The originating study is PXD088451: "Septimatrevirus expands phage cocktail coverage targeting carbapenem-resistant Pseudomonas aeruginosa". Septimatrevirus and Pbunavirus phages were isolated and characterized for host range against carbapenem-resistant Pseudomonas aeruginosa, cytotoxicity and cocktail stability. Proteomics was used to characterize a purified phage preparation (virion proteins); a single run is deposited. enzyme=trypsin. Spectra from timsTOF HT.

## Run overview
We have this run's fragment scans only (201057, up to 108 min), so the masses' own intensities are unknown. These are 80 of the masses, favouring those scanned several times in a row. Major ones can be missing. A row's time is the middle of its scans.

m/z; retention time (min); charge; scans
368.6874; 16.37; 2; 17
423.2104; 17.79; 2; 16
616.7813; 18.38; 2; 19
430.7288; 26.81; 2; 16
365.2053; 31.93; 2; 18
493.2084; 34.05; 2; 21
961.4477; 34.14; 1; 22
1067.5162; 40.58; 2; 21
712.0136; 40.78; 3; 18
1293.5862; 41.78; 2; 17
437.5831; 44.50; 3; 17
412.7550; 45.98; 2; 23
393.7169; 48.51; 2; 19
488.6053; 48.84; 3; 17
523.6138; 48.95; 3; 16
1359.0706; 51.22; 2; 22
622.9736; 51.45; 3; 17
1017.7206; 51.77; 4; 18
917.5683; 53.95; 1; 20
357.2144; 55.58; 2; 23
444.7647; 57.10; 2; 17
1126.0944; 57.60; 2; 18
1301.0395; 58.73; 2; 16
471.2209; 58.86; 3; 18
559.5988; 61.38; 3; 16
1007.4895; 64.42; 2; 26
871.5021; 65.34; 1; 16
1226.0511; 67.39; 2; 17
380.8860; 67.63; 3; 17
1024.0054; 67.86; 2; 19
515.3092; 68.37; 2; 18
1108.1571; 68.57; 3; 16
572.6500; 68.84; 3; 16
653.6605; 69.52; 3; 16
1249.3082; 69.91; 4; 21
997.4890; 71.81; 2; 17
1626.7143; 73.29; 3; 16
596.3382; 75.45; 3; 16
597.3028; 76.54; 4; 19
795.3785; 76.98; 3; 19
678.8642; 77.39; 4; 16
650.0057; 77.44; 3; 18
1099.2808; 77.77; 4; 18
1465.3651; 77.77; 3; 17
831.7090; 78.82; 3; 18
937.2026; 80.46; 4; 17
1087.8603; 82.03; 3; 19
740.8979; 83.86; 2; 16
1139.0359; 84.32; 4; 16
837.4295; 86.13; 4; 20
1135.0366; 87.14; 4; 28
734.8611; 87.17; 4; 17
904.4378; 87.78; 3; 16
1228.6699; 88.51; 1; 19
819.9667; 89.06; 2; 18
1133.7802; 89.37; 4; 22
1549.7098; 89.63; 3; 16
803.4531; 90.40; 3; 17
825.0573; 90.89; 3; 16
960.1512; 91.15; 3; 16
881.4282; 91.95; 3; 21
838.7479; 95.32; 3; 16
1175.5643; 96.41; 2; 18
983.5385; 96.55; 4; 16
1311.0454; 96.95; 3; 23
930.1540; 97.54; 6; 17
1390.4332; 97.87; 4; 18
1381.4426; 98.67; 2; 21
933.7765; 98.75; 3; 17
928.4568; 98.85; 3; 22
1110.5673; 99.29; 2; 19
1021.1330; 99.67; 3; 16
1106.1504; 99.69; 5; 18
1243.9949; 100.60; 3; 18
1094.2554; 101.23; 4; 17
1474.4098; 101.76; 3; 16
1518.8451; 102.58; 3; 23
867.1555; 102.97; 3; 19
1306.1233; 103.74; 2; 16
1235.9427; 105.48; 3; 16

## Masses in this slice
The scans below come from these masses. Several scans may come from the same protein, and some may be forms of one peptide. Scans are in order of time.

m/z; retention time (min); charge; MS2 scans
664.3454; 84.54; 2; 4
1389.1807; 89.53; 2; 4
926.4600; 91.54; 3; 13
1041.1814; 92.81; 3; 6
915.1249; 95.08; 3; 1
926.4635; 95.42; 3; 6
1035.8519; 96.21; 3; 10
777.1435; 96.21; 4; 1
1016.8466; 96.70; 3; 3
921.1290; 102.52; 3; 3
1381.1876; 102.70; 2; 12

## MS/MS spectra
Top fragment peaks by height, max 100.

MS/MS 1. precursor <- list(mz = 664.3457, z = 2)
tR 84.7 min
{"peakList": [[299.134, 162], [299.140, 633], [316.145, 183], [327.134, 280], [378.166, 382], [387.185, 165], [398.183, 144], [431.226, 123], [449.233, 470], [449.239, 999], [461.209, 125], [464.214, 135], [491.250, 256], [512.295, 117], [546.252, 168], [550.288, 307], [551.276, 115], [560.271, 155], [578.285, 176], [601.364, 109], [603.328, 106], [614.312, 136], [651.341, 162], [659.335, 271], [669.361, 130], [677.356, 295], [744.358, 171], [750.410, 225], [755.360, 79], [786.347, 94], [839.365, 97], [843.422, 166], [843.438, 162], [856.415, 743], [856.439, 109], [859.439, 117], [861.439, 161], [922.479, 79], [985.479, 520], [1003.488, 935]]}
Sequences that fit:
* VDYLSVTTPYGI | 0.99
Protein: Capsid and scaffold protein (A0A6M4B771, Pseudomonas phage Epa15)
Annotated peaks:
b3: 378.17
y4: 449.24
b4: 491.25
y5: 550.29
b5-H2O: 560.27
b5: 578.29
y6: 651.34
b6-H2O: 659.34
b6: 677.36
y7: 750.41
b8-H2O: 861.44

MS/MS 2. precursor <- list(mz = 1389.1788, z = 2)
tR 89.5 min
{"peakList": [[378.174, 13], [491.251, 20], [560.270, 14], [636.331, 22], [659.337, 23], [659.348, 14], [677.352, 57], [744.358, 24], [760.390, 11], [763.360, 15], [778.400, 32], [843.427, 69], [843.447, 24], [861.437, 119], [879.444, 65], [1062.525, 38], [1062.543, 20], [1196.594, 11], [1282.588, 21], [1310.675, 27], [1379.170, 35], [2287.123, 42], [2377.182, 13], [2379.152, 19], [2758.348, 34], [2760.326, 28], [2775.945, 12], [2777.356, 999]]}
Sequences that fit:
* VDYLSVTTPYGISVSDW[+15.9949]IEQTYPK | 0.30
Protein: Capsid and scaffold protein (A0A6M4B771, Pseudomonas phage Epa15), if the peptide is right
Annotated peaks:
b4: 491.25
b5-H2O: 560.27
y5: 636.33
b6-H2O: 659.34
b6: 677.35
b7-H2O: 760.39
b7: 778.40
b8-H2O: 861.44
b8: 879.44
y8-H2O: 1062.53
b11: 1196.59
y10: 1282.59
y20: 2287.12
prec: 2777.36

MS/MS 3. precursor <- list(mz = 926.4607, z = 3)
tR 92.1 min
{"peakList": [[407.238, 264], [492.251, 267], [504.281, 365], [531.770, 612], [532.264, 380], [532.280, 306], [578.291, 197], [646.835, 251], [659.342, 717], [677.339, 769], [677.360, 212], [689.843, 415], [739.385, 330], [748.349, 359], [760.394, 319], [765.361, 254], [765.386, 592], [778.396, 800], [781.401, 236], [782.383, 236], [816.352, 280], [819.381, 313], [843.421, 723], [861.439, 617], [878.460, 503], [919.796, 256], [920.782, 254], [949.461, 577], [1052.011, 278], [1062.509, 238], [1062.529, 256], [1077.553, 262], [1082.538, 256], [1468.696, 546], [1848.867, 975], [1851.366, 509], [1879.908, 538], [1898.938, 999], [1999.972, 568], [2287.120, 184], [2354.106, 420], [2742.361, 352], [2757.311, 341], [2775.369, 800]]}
Sequences that fit:
* VDYLSVTTPYGISVSDW[+15.9949]IEQTYPK | 0.40
Protein: Capsid and scaffold protein (A0A6M4B771, Pseudomonas phage Epa15), if the peptide is right
Annotated peaks:
y8-H2O²⁺: 531.77
y8-NH3²⁺: 532.26
b5: 578.29
b6-H2O: 659.34
b6: 677.36
y6-NH3: 748.35
b7-H2O: 760.39
y6: 765.39
b7: 778.40
y13-H2O²⁺: 782.38
b8-H2O: 861.44
y7: 878.46
prec-NH3³⁺: 920.78
y8-H2O: 1062.53
y12: 1468.70
y16: 1898.94
y17: 1999.97
y20: 2287.12
b21-NH3: 2354.11

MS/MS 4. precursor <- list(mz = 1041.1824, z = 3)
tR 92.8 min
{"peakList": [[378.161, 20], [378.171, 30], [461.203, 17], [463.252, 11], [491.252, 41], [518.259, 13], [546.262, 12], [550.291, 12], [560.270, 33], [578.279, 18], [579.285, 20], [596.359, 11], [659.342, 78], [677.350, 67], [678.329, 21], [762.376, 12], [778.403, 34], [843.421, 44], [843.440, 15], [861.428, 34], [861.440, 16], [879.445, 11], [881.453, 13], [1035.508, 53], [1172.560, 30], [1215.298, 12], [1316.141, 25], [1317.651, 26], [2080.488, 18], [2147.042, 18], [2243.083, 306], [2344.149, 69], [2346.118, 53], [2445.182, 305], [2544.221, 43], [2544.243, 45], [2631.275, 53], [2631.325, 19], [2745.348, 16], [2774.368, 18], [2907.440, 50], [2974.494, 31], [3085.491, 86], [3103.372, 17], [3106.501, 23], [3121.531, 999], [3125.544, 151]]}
Sequences that fit:
* VDYLSVTTPYGISVSDWIEQTYPK[+57.0215]M[+15.9949]R | 0.30
Protein: Capsid and scaffold protein (A0A6M4B771, Pseudomonas phage Epa15), if the peptide is right
Annotated peaks:
b3: 378.16
a4: 463.25
b4: 491.25
int PYGIS: 518.26
a5: 550.29
b5-H2O: 560.27
b5: 578.28
b6-H2O: 659.34
b6: 677.35
b7: 778.40
b8-H2O: 861.44
b8: 879.45
prec-NH3³⁺: 1035.51
y19²⁺: 1172.56
y22²⁺: 1316.14
y18: 2243.08
y19: 2344.15
y20: 2445.18
y21: 2544.24
y22: 2631.28
y24: 2907.44
prec: 3121.53

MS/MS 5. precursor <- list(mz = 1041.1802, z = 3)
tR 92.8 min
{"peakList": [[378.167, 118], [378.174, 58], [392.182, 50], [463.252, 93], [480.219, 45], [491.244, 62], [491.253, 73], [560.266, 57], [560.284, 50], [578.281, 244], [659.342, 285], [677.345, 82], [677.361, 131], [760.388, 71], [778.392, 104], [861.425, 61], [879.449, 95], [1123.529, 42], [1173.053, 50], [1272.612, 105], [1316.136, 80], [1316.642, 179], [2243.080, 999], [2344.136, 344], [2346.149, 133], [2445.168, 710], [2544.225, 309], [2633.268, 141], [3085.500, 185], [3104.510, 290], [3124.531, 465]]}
Sequences that fit:
* VDYLSVTTPYGISVSDWIEQTYPK[+57.0215]M[+15.9949]R | 0.30
Protein: Capsid and scaffold protein (A0A6M4B771, Pseudomonas phage Epa15), if the peptide is right
Annotated peaks:
b3: 378.17
int DYL: 392.18
a4: 463.25
b4: 491.25
b5-H2O: 560.27
b5: 578.28
b6-H2O: 659.34
b6: 677.35
b7-H2O: 760.39
b7: 778.39
b8-H2O: 861.43
b8: 879.45
y21²⁺: 1272.61
y22²⁺: 1316.14
y22²⁺ M+1: 1316.64
y18: 2243.08
y19: 2344.14
y20: 2445.17
y21: 2544.23

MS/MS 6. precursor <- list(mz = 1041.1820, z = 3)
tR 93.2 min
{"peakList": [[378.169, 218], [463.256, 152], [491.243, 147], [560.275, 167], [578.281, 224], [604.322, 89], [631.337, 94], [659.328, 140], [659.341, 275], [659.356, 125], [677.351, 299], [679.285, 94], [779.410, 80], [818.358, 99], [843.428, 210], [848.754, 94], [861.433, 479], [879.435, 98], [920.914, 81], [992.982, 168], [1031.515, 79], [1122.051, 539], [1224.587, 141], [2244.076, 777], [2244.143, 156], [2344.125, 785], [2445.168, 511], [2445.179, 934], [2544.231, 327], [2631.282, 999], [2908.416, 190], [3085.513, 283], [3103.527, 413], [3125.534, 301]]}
Sequences that fit:
* VDYLSVTTPYGISVSDWIEQTYPK[+57.0215]M[+15.9949]R | 0.35
Protein: Capsid and scaffold protein (A0A6M4B771, Pseudomonas phage Epa15), if the peptide is right
Annotated peaks:
b3: 378.17
a4: 463.26
b4: 491.24
b5-H2O: 560.28
b5: 578.28
y4: 604.32
b6-H2O: 659.34
b6: 677.35
b8-H2O: 861.43
b8: 879.44
y18²⁺: 1122.05
y19: 2344.13
y20: 2445.18
y21: 2544.23
y22: 2631.28

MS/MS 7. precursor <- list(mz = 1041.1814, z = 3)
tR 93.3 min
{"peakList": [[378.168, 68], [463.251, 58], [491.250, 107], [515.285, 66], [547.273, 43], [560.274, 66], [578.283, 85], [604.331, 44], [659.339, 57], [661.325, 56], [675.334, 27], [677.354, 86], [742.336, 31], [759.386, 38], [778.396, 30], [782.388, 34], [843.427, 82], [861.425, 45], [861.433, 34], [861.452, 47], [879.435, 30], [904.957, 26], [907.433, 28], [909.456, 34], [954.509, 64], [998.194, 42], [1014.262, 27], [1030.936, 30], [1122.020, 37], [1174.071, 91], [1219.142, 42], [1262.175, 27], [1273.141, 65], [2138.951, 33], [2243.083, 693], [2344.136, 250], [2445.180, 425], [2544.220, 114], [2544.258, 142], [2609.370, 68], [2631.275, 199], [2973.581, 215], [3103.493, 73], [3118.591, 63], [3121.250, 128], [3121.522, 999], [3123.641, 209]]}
Sequences that fit:
* VDYLSVTTPYGISVSDWIEQTYPK[+57.0215]M[+15.9949]R | 0.35
Protein: Capsid and scaffold protein (A0A6M4B771, Pseudomonas phage Epa15), if the peptide is right
Annotated peaks:
b3: 378.17
b4: 491.25
b5-H2O: 560.27
b5: 578.28
y4: 604.33
b6-H2O: 659.34
b6: 677.35
b7: 778.40
b8-H2O: 861.43
b8: 879.44
y18: 2243.08
y19: 2344.14
y20: 2445.18
y21: 2544.26
y22: 2631.28
prec: 3121.52

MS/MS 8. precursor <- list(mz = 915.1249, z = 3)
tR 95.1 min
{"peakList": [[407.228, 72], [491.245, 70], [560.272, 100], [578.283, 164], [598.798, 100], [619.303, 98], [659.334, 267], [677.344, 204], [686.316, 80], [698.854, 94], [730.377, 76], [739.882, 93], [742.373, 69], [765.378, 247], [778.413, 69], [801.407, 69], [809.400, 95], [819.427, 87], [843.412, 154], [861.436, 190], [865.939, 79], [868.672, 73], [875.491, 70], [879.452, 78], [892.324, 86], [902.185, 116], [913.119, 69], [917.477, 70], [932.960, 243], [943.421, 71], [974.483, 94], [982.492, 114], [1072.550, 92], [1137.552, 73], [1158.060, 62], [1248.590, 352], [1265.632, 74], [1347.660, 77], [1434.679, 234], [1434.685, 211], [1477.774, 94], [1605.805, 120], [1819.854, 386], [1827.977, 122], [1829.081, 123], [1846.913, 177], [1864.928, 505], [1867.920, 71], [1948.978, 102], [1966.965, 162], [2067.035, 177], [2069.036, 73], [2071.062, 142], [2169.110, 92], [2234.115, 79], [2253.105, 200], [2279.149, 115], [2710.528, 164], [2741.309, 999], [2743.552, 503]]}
Sequences that fit:
* VDYLSVTTPYGISVSD[-18.0106]WIEQTYPK | 0.20
* VDYLSVTTPYGISVS[-18.0106]DWIEQTYPK | 0.15
Protein: Capsid and scaffold protein (A0A6M4B771, Pseudomonas phage Epa15), if the peptide is right
Annotated peaks for the leading candidate:
y3: 407.23
b4: 491.25
b5-H2O: 560.27
b5: 578.28
y5-NH3: 619.30
b6-H2O: 659.33
b6: 677.34
y6: 765.38
b7: 778.41
b8-H2O: 861.44
b8: 879.45
y16²⁺: 932.96
y17-H2O²⁺: 974.48
y10: 1248.59
y11: 1347.66
y12: 1434.69
b14-H2O: 1477.77
y16-H2O: 1846.91
y16: 1864.93
y18: 2067.04
y20: 2253.11

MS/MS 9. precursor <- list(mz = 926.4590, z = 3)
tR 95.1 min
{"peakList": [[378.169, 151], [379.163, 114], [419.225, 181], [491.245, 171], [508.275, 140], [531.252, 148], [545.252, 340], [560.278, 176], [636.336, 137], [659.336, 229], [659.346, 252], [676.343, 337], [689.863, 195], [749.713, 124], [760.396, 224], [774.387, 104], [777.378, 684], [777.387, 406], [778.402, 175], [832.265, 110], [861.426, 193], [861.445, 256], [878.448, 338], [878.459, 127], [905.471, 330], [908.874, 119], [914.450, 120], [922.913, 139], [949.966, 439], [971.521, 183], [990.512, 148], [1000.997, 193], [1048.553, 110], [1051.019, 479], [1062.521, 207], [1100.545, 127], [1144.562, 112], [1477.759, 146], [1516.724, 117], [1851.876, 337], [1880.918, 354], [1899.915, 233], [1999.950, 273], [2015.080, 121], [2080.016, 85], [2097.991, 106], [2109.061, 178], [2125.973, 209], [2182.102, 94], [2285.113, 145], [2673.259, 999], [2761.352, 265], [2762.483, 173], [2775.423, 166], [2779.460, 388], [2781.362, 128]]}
Sequences that fit:
* VDYLSVTTPYGISVSDW[+15.9949]IEQTYPK | 0.40
Protein: Capsid and scaffold protein (A0A6M4B771, Pseudomonas phage Epa15), if the peptide is right
Annotated peaks:
b3: 378.17
b4: 491.25
y4: 508.28
b5-H2O: 560.28
y5: 636.34
b6-H2O: 659.34
b7-H2O: 760.40
b7: 778.40
b8-H2O: 861.43
y7: 878.46
y16²⁺: 949.97
y18²⁺: 1051.02
y8-H2O: 1062.52
y19²⁺: 1100.55
b14-H2O: 1477.76
y16-H2O: 1880.92
b17: 1899.92
y17: 1999.95
y19-H2O: 2182.10

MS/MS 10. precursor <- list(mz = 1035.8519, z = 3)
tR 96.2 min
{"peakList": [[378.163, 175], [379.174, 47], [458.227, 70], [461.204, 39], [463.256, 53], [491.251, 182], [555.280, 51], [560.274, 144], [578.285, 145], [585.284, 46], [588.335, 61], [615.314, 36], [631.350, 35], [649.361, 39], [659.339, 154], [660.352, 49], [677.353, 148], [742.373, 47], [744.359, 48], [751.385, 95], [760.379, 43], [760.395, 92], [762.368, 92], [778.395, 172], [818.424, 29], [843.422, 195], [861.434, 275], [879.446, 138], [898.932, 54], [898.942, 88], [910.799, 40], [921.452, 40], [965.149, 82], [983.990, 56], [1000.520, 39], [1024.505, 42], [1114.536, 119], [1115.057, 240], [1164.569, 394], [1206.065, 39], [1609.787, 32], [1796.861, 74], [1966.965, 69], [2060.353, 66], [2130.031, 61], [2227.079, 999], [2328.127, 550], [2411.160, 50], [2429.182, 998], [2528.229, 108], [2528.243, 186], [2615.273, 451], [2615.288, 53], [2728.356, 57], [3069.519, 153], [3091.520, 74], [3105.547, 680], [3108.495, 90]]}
Relative to scan 1, this peptide measures about 1777.86 Da heavier. Shared peaks include that scan's b3, b4, b5 and b6. Moved by the same mass: scan 1's y4 to 2227.08 (y18 here), y5 to 2328.13 (y19 here), y6 to 2429.18 (y20 here), y7 to 2528.24 (y21 here).
Sequences that fit:
* VDYLSVTTPYGISVSDWIEQTYPK[+57.0215]MR | 0.65
* VDYLSVTTPYGISVSDWIEQTYPKM[+57.0215]R | 0.10
Protein: Capsid and scaffold protein (A0A6M4B771, Pseudomonas phage Epa15), if the peptide is right
Annotated peaks for the leading candidate:
b3: 378.16
a4: 463.26
b4: 491.25
y8²⁺: 555.28
b5-H2O: 560.27
b5: 578.29
y4: 588.34
b6-H2O: 659.34
b6: 677.35
y5: 751.39
b7-H2O: 760.40
y11²⁺: 762.37
b7: 778.40
b8-H2O: 861.43
b8: 879.45
y14²⁺: 898.93
y16²⁺: 983.99
y19²⁺: 1164.57
y14: 1796.86
y16: 1966.97
y17: 2130.03
y18: 2227.08
y19: 2328.13
y20-H2O: 2411.16
y20: 2429.18
y21: 2528.24
b23: 2615.27
y22: 2615.29
y23: 2728.36

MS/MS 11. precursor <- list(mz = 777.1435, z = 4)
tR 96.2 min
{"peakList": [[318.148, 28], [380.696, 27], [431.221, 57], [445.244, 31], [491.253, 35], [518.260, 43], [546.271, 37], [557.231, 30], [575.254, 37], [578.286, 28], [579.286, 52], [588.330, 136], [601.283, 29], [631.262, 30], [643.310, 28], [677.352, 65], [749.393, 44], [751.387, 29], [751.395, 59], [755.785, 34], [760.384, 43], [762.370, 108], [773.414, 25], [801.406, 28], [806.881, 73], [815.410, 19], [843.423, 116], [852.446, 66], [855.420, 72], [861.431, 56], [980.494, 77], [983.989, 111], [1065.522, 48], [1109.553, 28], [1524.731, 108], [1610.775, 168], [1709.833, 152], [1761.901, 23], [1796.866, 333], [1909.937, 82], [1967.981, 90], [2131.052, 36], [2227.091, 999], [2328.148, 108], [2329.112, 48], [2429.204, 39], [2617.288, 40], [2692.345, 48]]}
Compared with scan 1, the neutral mass is about 1777.87 Da heavier. The peaks in common include scan 1's b4, b5 and b6. Moved by the same mass: scan 1's y4 to 2227.09 (y18 here), y5 to 2328.15 (y19 here), y6 to 2429.20 (y20 here).
Sequences that fit:
* VDYLSVTTPYGISVSDWIEQTYPK[+57.0215]MR | 0.60
* VDYLSVTTPYGISVSDWIEQTYPKM[+57.0215]R | 0.10
Protein: Capsid and scaffold protein (A0A6M4B771, Pseudomonas phage Epa15), if the peptide is right
Annotated peaks for the leading candidate:
int PYG: 318.15
b4: 491.25
int PYGIS: 518.26
y8-H2O²⁺: 546.27
b5: 578.29
y4: 588.33
b6: 677.35
y5: 751.40
b7-H2O: 760.38
y11²⁺: 762.37
y21³⁺: 843.42
y6: 852.45
y13²⁺: 855.42
b8-H2O: 861.43
y7: 980.49
y16²⁺: 983.99
y17²⁺: 1065.52
y8: 1109.55
y12: 1610.78
y13: 1709.83
y14: 1796.87
y15: 1909.94
y18: 2227.09
y19: 2328.15
y20: 2429.20

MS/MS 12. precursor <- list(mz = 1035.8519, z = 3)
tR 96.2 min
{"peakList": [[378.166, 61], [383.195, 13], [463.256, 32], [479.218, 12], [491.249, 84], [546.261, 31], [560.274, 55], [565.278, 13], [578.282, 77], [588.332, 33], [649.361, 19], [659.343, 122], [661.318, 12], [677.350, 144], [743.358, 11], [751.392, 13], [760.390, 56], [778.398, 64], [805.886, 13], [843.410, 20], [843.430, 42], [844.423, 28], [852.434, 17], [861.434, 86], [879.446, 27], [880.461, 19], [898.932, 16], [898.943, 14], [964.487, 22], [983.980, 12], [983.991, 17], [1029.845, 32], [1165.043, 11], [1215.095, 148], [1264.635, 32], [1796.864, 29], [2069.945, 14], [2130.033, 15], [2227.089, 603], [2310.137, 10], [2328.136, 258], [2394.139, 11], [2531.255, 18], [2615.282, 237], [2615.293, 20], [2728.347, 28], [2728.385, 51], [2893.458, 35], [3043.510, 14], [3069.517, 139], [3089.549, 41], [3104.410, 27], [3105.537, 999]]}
Against scan 1, this peptide measures about 1777.86 Da heavier. The peaks in common include that scan's b3, b4, b5 and b6. Moved by the same mass: scan 1's y4 to 2227.09 (y18 here), y5 to 2328.14 (y19 here).
Sequences that fit:
* VDYLSVTTPYGISVSDWIEQTYPK[+57.0215]MR | 0.65
* VDYLSVTTPYGISVSDWIEQTYPKM[+57.0215]R | 0.10
Protein: Capsid and scaffold protein (A0A6M4B771, Pseudomonas phage Epa15), if the peptide is right
Annotated peaks for the leading candidate:
b3: 378.17
a4: 463.26
b4: 491.25
b5-H2O: 560.27
b5: 578.28
y4: 588.33
b6-H2O: 659.34
b6: 677.35
y5: 751.39
b7-H2O: 760.39
b7: 778.40
y12²⁺: 805.89
y6: 852.43
b8-H2O: 861.43
b8: 879.45
y14²⁺: 898.93
y24³⁺: 964.49
y16²⁺: 983.99
prec-H2O³⁺: 1029.85
y20²⁺: 1215.10
y21²⁺: 1264.64
y14: 1796.86
y17: 2130.03
y18: 2227.09
y19-H2O: 2310.14
y19: 2328.14
y23: 2728.35
prec: 3105.54

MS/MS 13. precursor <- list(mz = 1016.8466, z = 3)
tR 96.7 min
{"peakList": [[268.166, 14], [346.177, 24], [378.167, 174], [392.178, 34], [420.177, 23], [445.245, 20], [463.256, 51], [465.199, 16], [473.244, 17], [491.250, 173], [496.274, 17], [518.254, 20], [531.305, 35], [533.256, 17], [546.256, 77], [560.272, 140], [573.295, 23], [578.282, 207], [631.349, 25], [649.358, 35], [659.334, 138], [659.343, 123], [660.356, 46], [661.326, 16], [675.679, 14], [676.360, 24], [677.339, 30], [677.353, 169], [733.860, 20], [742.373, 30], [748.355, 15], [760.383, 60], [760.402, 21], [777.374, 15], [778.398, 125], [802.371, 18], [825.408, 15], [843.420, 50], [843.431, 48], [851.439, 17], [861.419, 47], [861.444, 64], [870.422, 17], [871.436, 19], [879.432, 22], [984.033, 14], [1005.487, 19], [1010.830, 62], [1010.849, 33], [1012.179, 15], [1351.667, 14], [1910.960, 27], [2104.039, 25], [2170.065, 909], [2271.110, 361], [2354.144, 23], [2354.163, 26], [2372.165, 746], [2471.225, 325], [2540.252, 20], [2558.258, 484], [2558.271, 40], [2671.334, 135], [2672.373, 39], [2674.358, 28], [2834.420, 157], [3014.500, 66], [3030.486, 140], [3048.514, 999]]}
Relative to scan 1, the neutral mass is about 1720.84 Da heavier. Shared peaks include scan 1's b3, b4, b5 and b6. Moved by the same mass: that scan's y4 to 2170.07 (y18 here), y5 to 2271.11 (y19 here), y6 to 2372.17 (y20 here), y7 to 2471.23 (y21 here).
Sequences that fit:
* VDYLSVTTPYGISVSDWIEQTYPKMR | 0.90
Protein: Capsid and scaffold protein (A0A6M4B771, Pseudomonas phage Epa15)
Annotated peaks:
b3: 378.17
int DYL: 392.18
a4: 463.26
b4-H2O: 473.24
b4: 491.25
y8-NH3²⁺: 518.25
y4: 531.31
b5-H2O: 560.27
b5: 578.28
a6: 649.36
b6-H2O: 659.34
y5-NH3: 677.34
b6: 677.35
y11²⁺: 733.86
b7-H2O: 760.38
y12²⁺: 777.37
b7: 778.40
y14-H2O²⁺: 861.42
b8-H2O: 861.44
y14²⁺: 870.42
b8: 879.43
prec-H2O³⁺: 1010.83
y10: 1351.67
y18: 2170.07
y19: 2271.11
y20-H2O: 2354.14
y20: 2372.17
y21: 2471.23
y22-H2O: 2540.25
y22: 2558.26
y23: 2671.33
y24: 2834.42
prec: 3048.51

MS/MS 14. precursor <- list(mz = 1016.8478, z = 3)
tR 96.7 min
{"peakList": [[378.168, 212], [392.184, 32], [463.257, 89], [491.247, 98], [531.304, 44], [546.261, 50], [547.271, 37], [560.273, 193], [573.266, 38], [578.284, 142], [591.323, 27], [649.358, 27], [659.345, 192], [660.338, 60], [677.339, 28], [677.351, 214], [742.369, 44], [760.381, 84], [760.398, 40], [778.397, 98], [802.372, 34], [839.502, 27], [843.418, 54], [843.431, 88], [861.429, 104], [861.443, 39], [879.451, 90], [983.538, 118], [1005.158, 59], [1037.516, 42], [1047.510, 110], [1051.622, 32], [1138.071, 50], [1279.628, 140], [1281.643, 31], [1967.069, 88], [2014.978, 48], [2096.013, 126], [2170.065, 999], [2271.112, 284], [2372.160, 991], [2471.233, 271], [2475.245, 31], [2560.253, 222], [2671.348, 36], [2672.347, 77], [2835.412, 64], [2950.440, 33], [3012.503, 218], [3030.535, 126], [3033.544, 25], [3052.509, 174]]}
Same precursor as scan 13 and at about the same time. Recurring here: that scan's b7, b8, y4, y18, y19, y20, y21 and y23.
Sequences that fit:
* VDYLSVTTPYGISVSDWIEQTYPKMR | 0.90
Protein: Capsid and scaffold protein (A0A6M4B771, Pseudomonas phage Epa15)
Annotated peaks:
b3: 378.17
int DYL: 392.18
a4: 463.26
b4: 491.25
y4: 531.30
b5-H2O: 560.27
b5: 578.28
a6: 649.36
b6-H2O: 659.35
y5-NH3: 677.34
b6: 677.35
b7-H2O: 760.38
b7: 778.40
b8-H2O: 861.43
b8: 879.45
y22²⁺: 1279.63
y18: 2170.07
y19: 2271.11
y20: 2372.16
y21: 2471.23
y23: 2671.35
y23 M+1: 2672.35

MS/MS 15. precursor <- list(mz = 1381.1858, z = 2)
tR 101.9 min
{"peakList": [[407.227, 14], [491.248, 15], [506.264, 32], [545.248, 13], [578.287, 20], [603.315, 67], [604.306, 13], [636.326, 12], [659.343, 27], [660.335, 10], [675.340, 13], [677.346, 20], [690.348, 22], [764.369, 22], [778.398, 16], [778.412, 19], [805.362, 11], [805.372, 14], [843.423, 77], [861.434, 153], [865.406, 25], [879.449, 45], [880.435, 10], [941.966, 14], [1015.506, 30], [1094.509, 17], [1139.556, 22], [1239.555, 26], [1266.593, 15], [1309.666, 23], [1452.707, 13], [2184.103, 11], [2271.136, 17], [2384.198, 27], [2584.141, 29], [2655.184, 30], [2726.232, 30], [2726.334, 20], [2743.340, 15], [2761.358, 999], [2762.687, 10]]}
Against scan 13, this peptide measures about 287.16 Da lighter. Shared peaks include that scan's b4, b5, b6, b7 and b8. Moved by the same mass: that scan's y21 to 2184.10 (y19 here), y22 to 2271.14 (y20 here), y23 to 2384.20 (y21 here).
Sequences that fit:
* VDYLSVTTPYGISVSDWIEQTYPK | 0.90
Protein: Capsid and scaffold protein (A0A6M4B771, Pseudomonas phage Epa15)
Annotated peaks:
y3: 407.23
b4: 491.25
b5: 578.29
y5: 636.33
b6-H2O: 659.34
b6: 677.35
b7: 778.40
b8-H2O: 861.43
b8: 879.45
y16²⁺: 941.97
b10: 1139.56
y10: 1266.59
b12: 1309.67
y12: 1452.71
y19: 2184.10
y20: 2271.14
y21: 2384.20
prec: 2761.36

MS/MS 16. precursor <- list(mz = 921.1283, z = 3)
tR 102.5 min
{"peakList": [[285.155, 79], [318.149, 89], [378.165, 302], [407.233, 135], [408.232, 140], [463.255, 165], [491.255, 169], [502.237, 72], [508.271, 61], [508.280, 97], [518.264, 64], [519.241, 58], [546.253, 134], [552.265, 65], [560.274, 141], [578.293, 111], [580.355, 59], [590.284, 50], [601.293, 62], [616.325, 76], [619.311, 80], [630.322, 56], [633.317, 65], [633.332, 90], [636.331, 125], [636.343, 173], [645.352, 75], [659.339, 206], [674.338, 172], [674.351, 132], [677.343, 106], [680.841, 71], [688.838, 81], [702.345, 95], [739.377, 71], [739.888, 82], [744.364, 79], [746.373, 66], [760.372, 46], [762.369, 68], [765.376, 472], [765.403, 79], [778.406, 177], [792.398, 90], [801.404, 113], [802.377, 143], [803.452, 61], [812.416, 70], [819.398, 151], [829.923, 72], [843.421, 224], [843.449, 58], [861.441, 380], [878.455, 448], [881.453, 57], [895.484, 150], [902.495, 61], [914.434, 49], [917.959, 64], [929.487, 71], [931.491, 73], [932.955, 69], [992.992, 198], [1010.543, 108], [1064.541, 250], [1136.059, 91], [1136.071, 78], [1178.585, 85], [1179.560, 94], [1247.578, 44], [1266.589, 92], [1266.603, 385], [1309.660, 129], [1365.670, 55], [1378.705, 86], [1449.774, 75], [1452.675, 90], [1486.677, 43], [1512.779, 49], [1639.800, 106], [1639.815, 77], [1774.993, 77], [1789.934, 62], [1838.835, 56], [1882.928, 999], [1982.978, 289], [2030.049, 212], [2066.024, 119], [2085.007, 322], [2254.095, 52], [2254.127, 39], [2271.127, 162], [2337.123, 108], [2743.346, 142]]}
The same neutral mass as scan 15, at another charge. Recurring here: that scan's b6, b7, b12, y3, y5, y10, y12 and y20.
Sequences that fit:
* VDYLSVTTPYGISVSDWIEQTYPK | 0.99
Protein: Capsid and scaffold protein (A0A6M4B771, Pseudomonas phage Epa15)
Annotated peaks:
b3: 378.17
y3: 407.23
a4: 463.26
b4: 491.26
y4: 508.28
int PYGIS: 518.26
b5-H2O: 560.27
b5: 578.29
y9²⁺: 590.28
y5-NH3: 619.31
y5: 636.33
b6-H2O: 659.34
y11-H2O²⁺: 674.34
b6: 677.34
b7-H2O: 760.37
y6: 765.38
b7: 778.41
b8-H2O: 861.44
y7: 878.46
y16-H2O²⁺: 932.96
y8: 1064.54
y20²⁺: 1136.06
b11-H2O: 1178.59
y9: 1179.56
y10: 1266.60
b12: 1309.66
y11: 1365.67
b13-H2O: 1378.71
y12: 1452.68
y16: 1882.93
y18: 2085.01
b20: 2254.10
y20: 2271.13
b21-H2O: 2337.12

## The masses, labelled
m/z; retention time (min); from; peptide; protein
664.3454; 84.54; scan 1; VDYLSVTTPYGI; Capsid and scaffold protein (A0A6M4B771)
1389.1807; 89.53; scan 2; VDYLSVTTPYGISVSDW[+15.9949]IEQTYPK (only a guess); Capsid and scaffold protein (A0A6M4B771), if the peptide is right
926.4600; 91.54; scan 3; VDYLSVTTPYGISVSDW[+15.9949]IEQTYPK (only a guess); Capsid and scaffold protein (A0A6M4B771), if the peptide is right
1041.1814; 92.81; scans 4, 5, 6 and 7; VDYLSVTTPYGISVSDWIEQTYPK[+57.0215]M[+15.9949]R (only a guess); Capsid and scaffold protein (A0A6M4B771), if the peptide is right
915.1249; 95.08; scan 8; VDYLSVTTPYGISVSD[-18.0106]WIEQTYPK (only a guess); Capsid and scaffold protein (A0A6M4B771), if the peptide is right
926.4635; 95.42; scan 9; VDYLSVTTPYGISVSDW[+15.9949]IEQTYPK (only a guess); Capsid and scaffold protein (A0A6M4B771), if the peptide is right
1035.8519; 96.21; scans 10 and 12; VDYLSVTTPYGISVSDWIEQTYPK[+57.0215]MR (uncertain); Capsid and scaffold protein (A0A6M4B771), if the peptide is right
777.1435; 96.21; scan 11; VDYLSVTTPYGISVSDWIEQTYPK[+57.0215]MR (uncertain); Capsid and scaffold protein (A0A6M4B771), if the peptide is right
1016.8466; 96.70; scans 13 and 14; VDYLSVTTPYGISVSDWIEQTYPKMR; Capsid and scaffold protein (A0A6M4B771)
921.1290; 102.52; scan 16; VDYLSVTTPYGISVSDWIEQTYPK; Capsid and scaffold protein (A0A6M4B771)
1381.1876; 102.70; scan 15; VDYLSVTTPYGISVSDWIEQTYPK; Capsid and scaffold protein (A0A6M4B771)

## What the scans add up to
- Scans 1, 13, 14, 15 and 16: 3 peptides of Capsid and scaffold protein (A0A6M4B771, Pseudomonas phage Epa15). These scans cover residues 270-295 of its 382 residues. Scans 2, 3, 4, 5, 6, 7, 8, 9, 10, 11 and 12 may belong here too.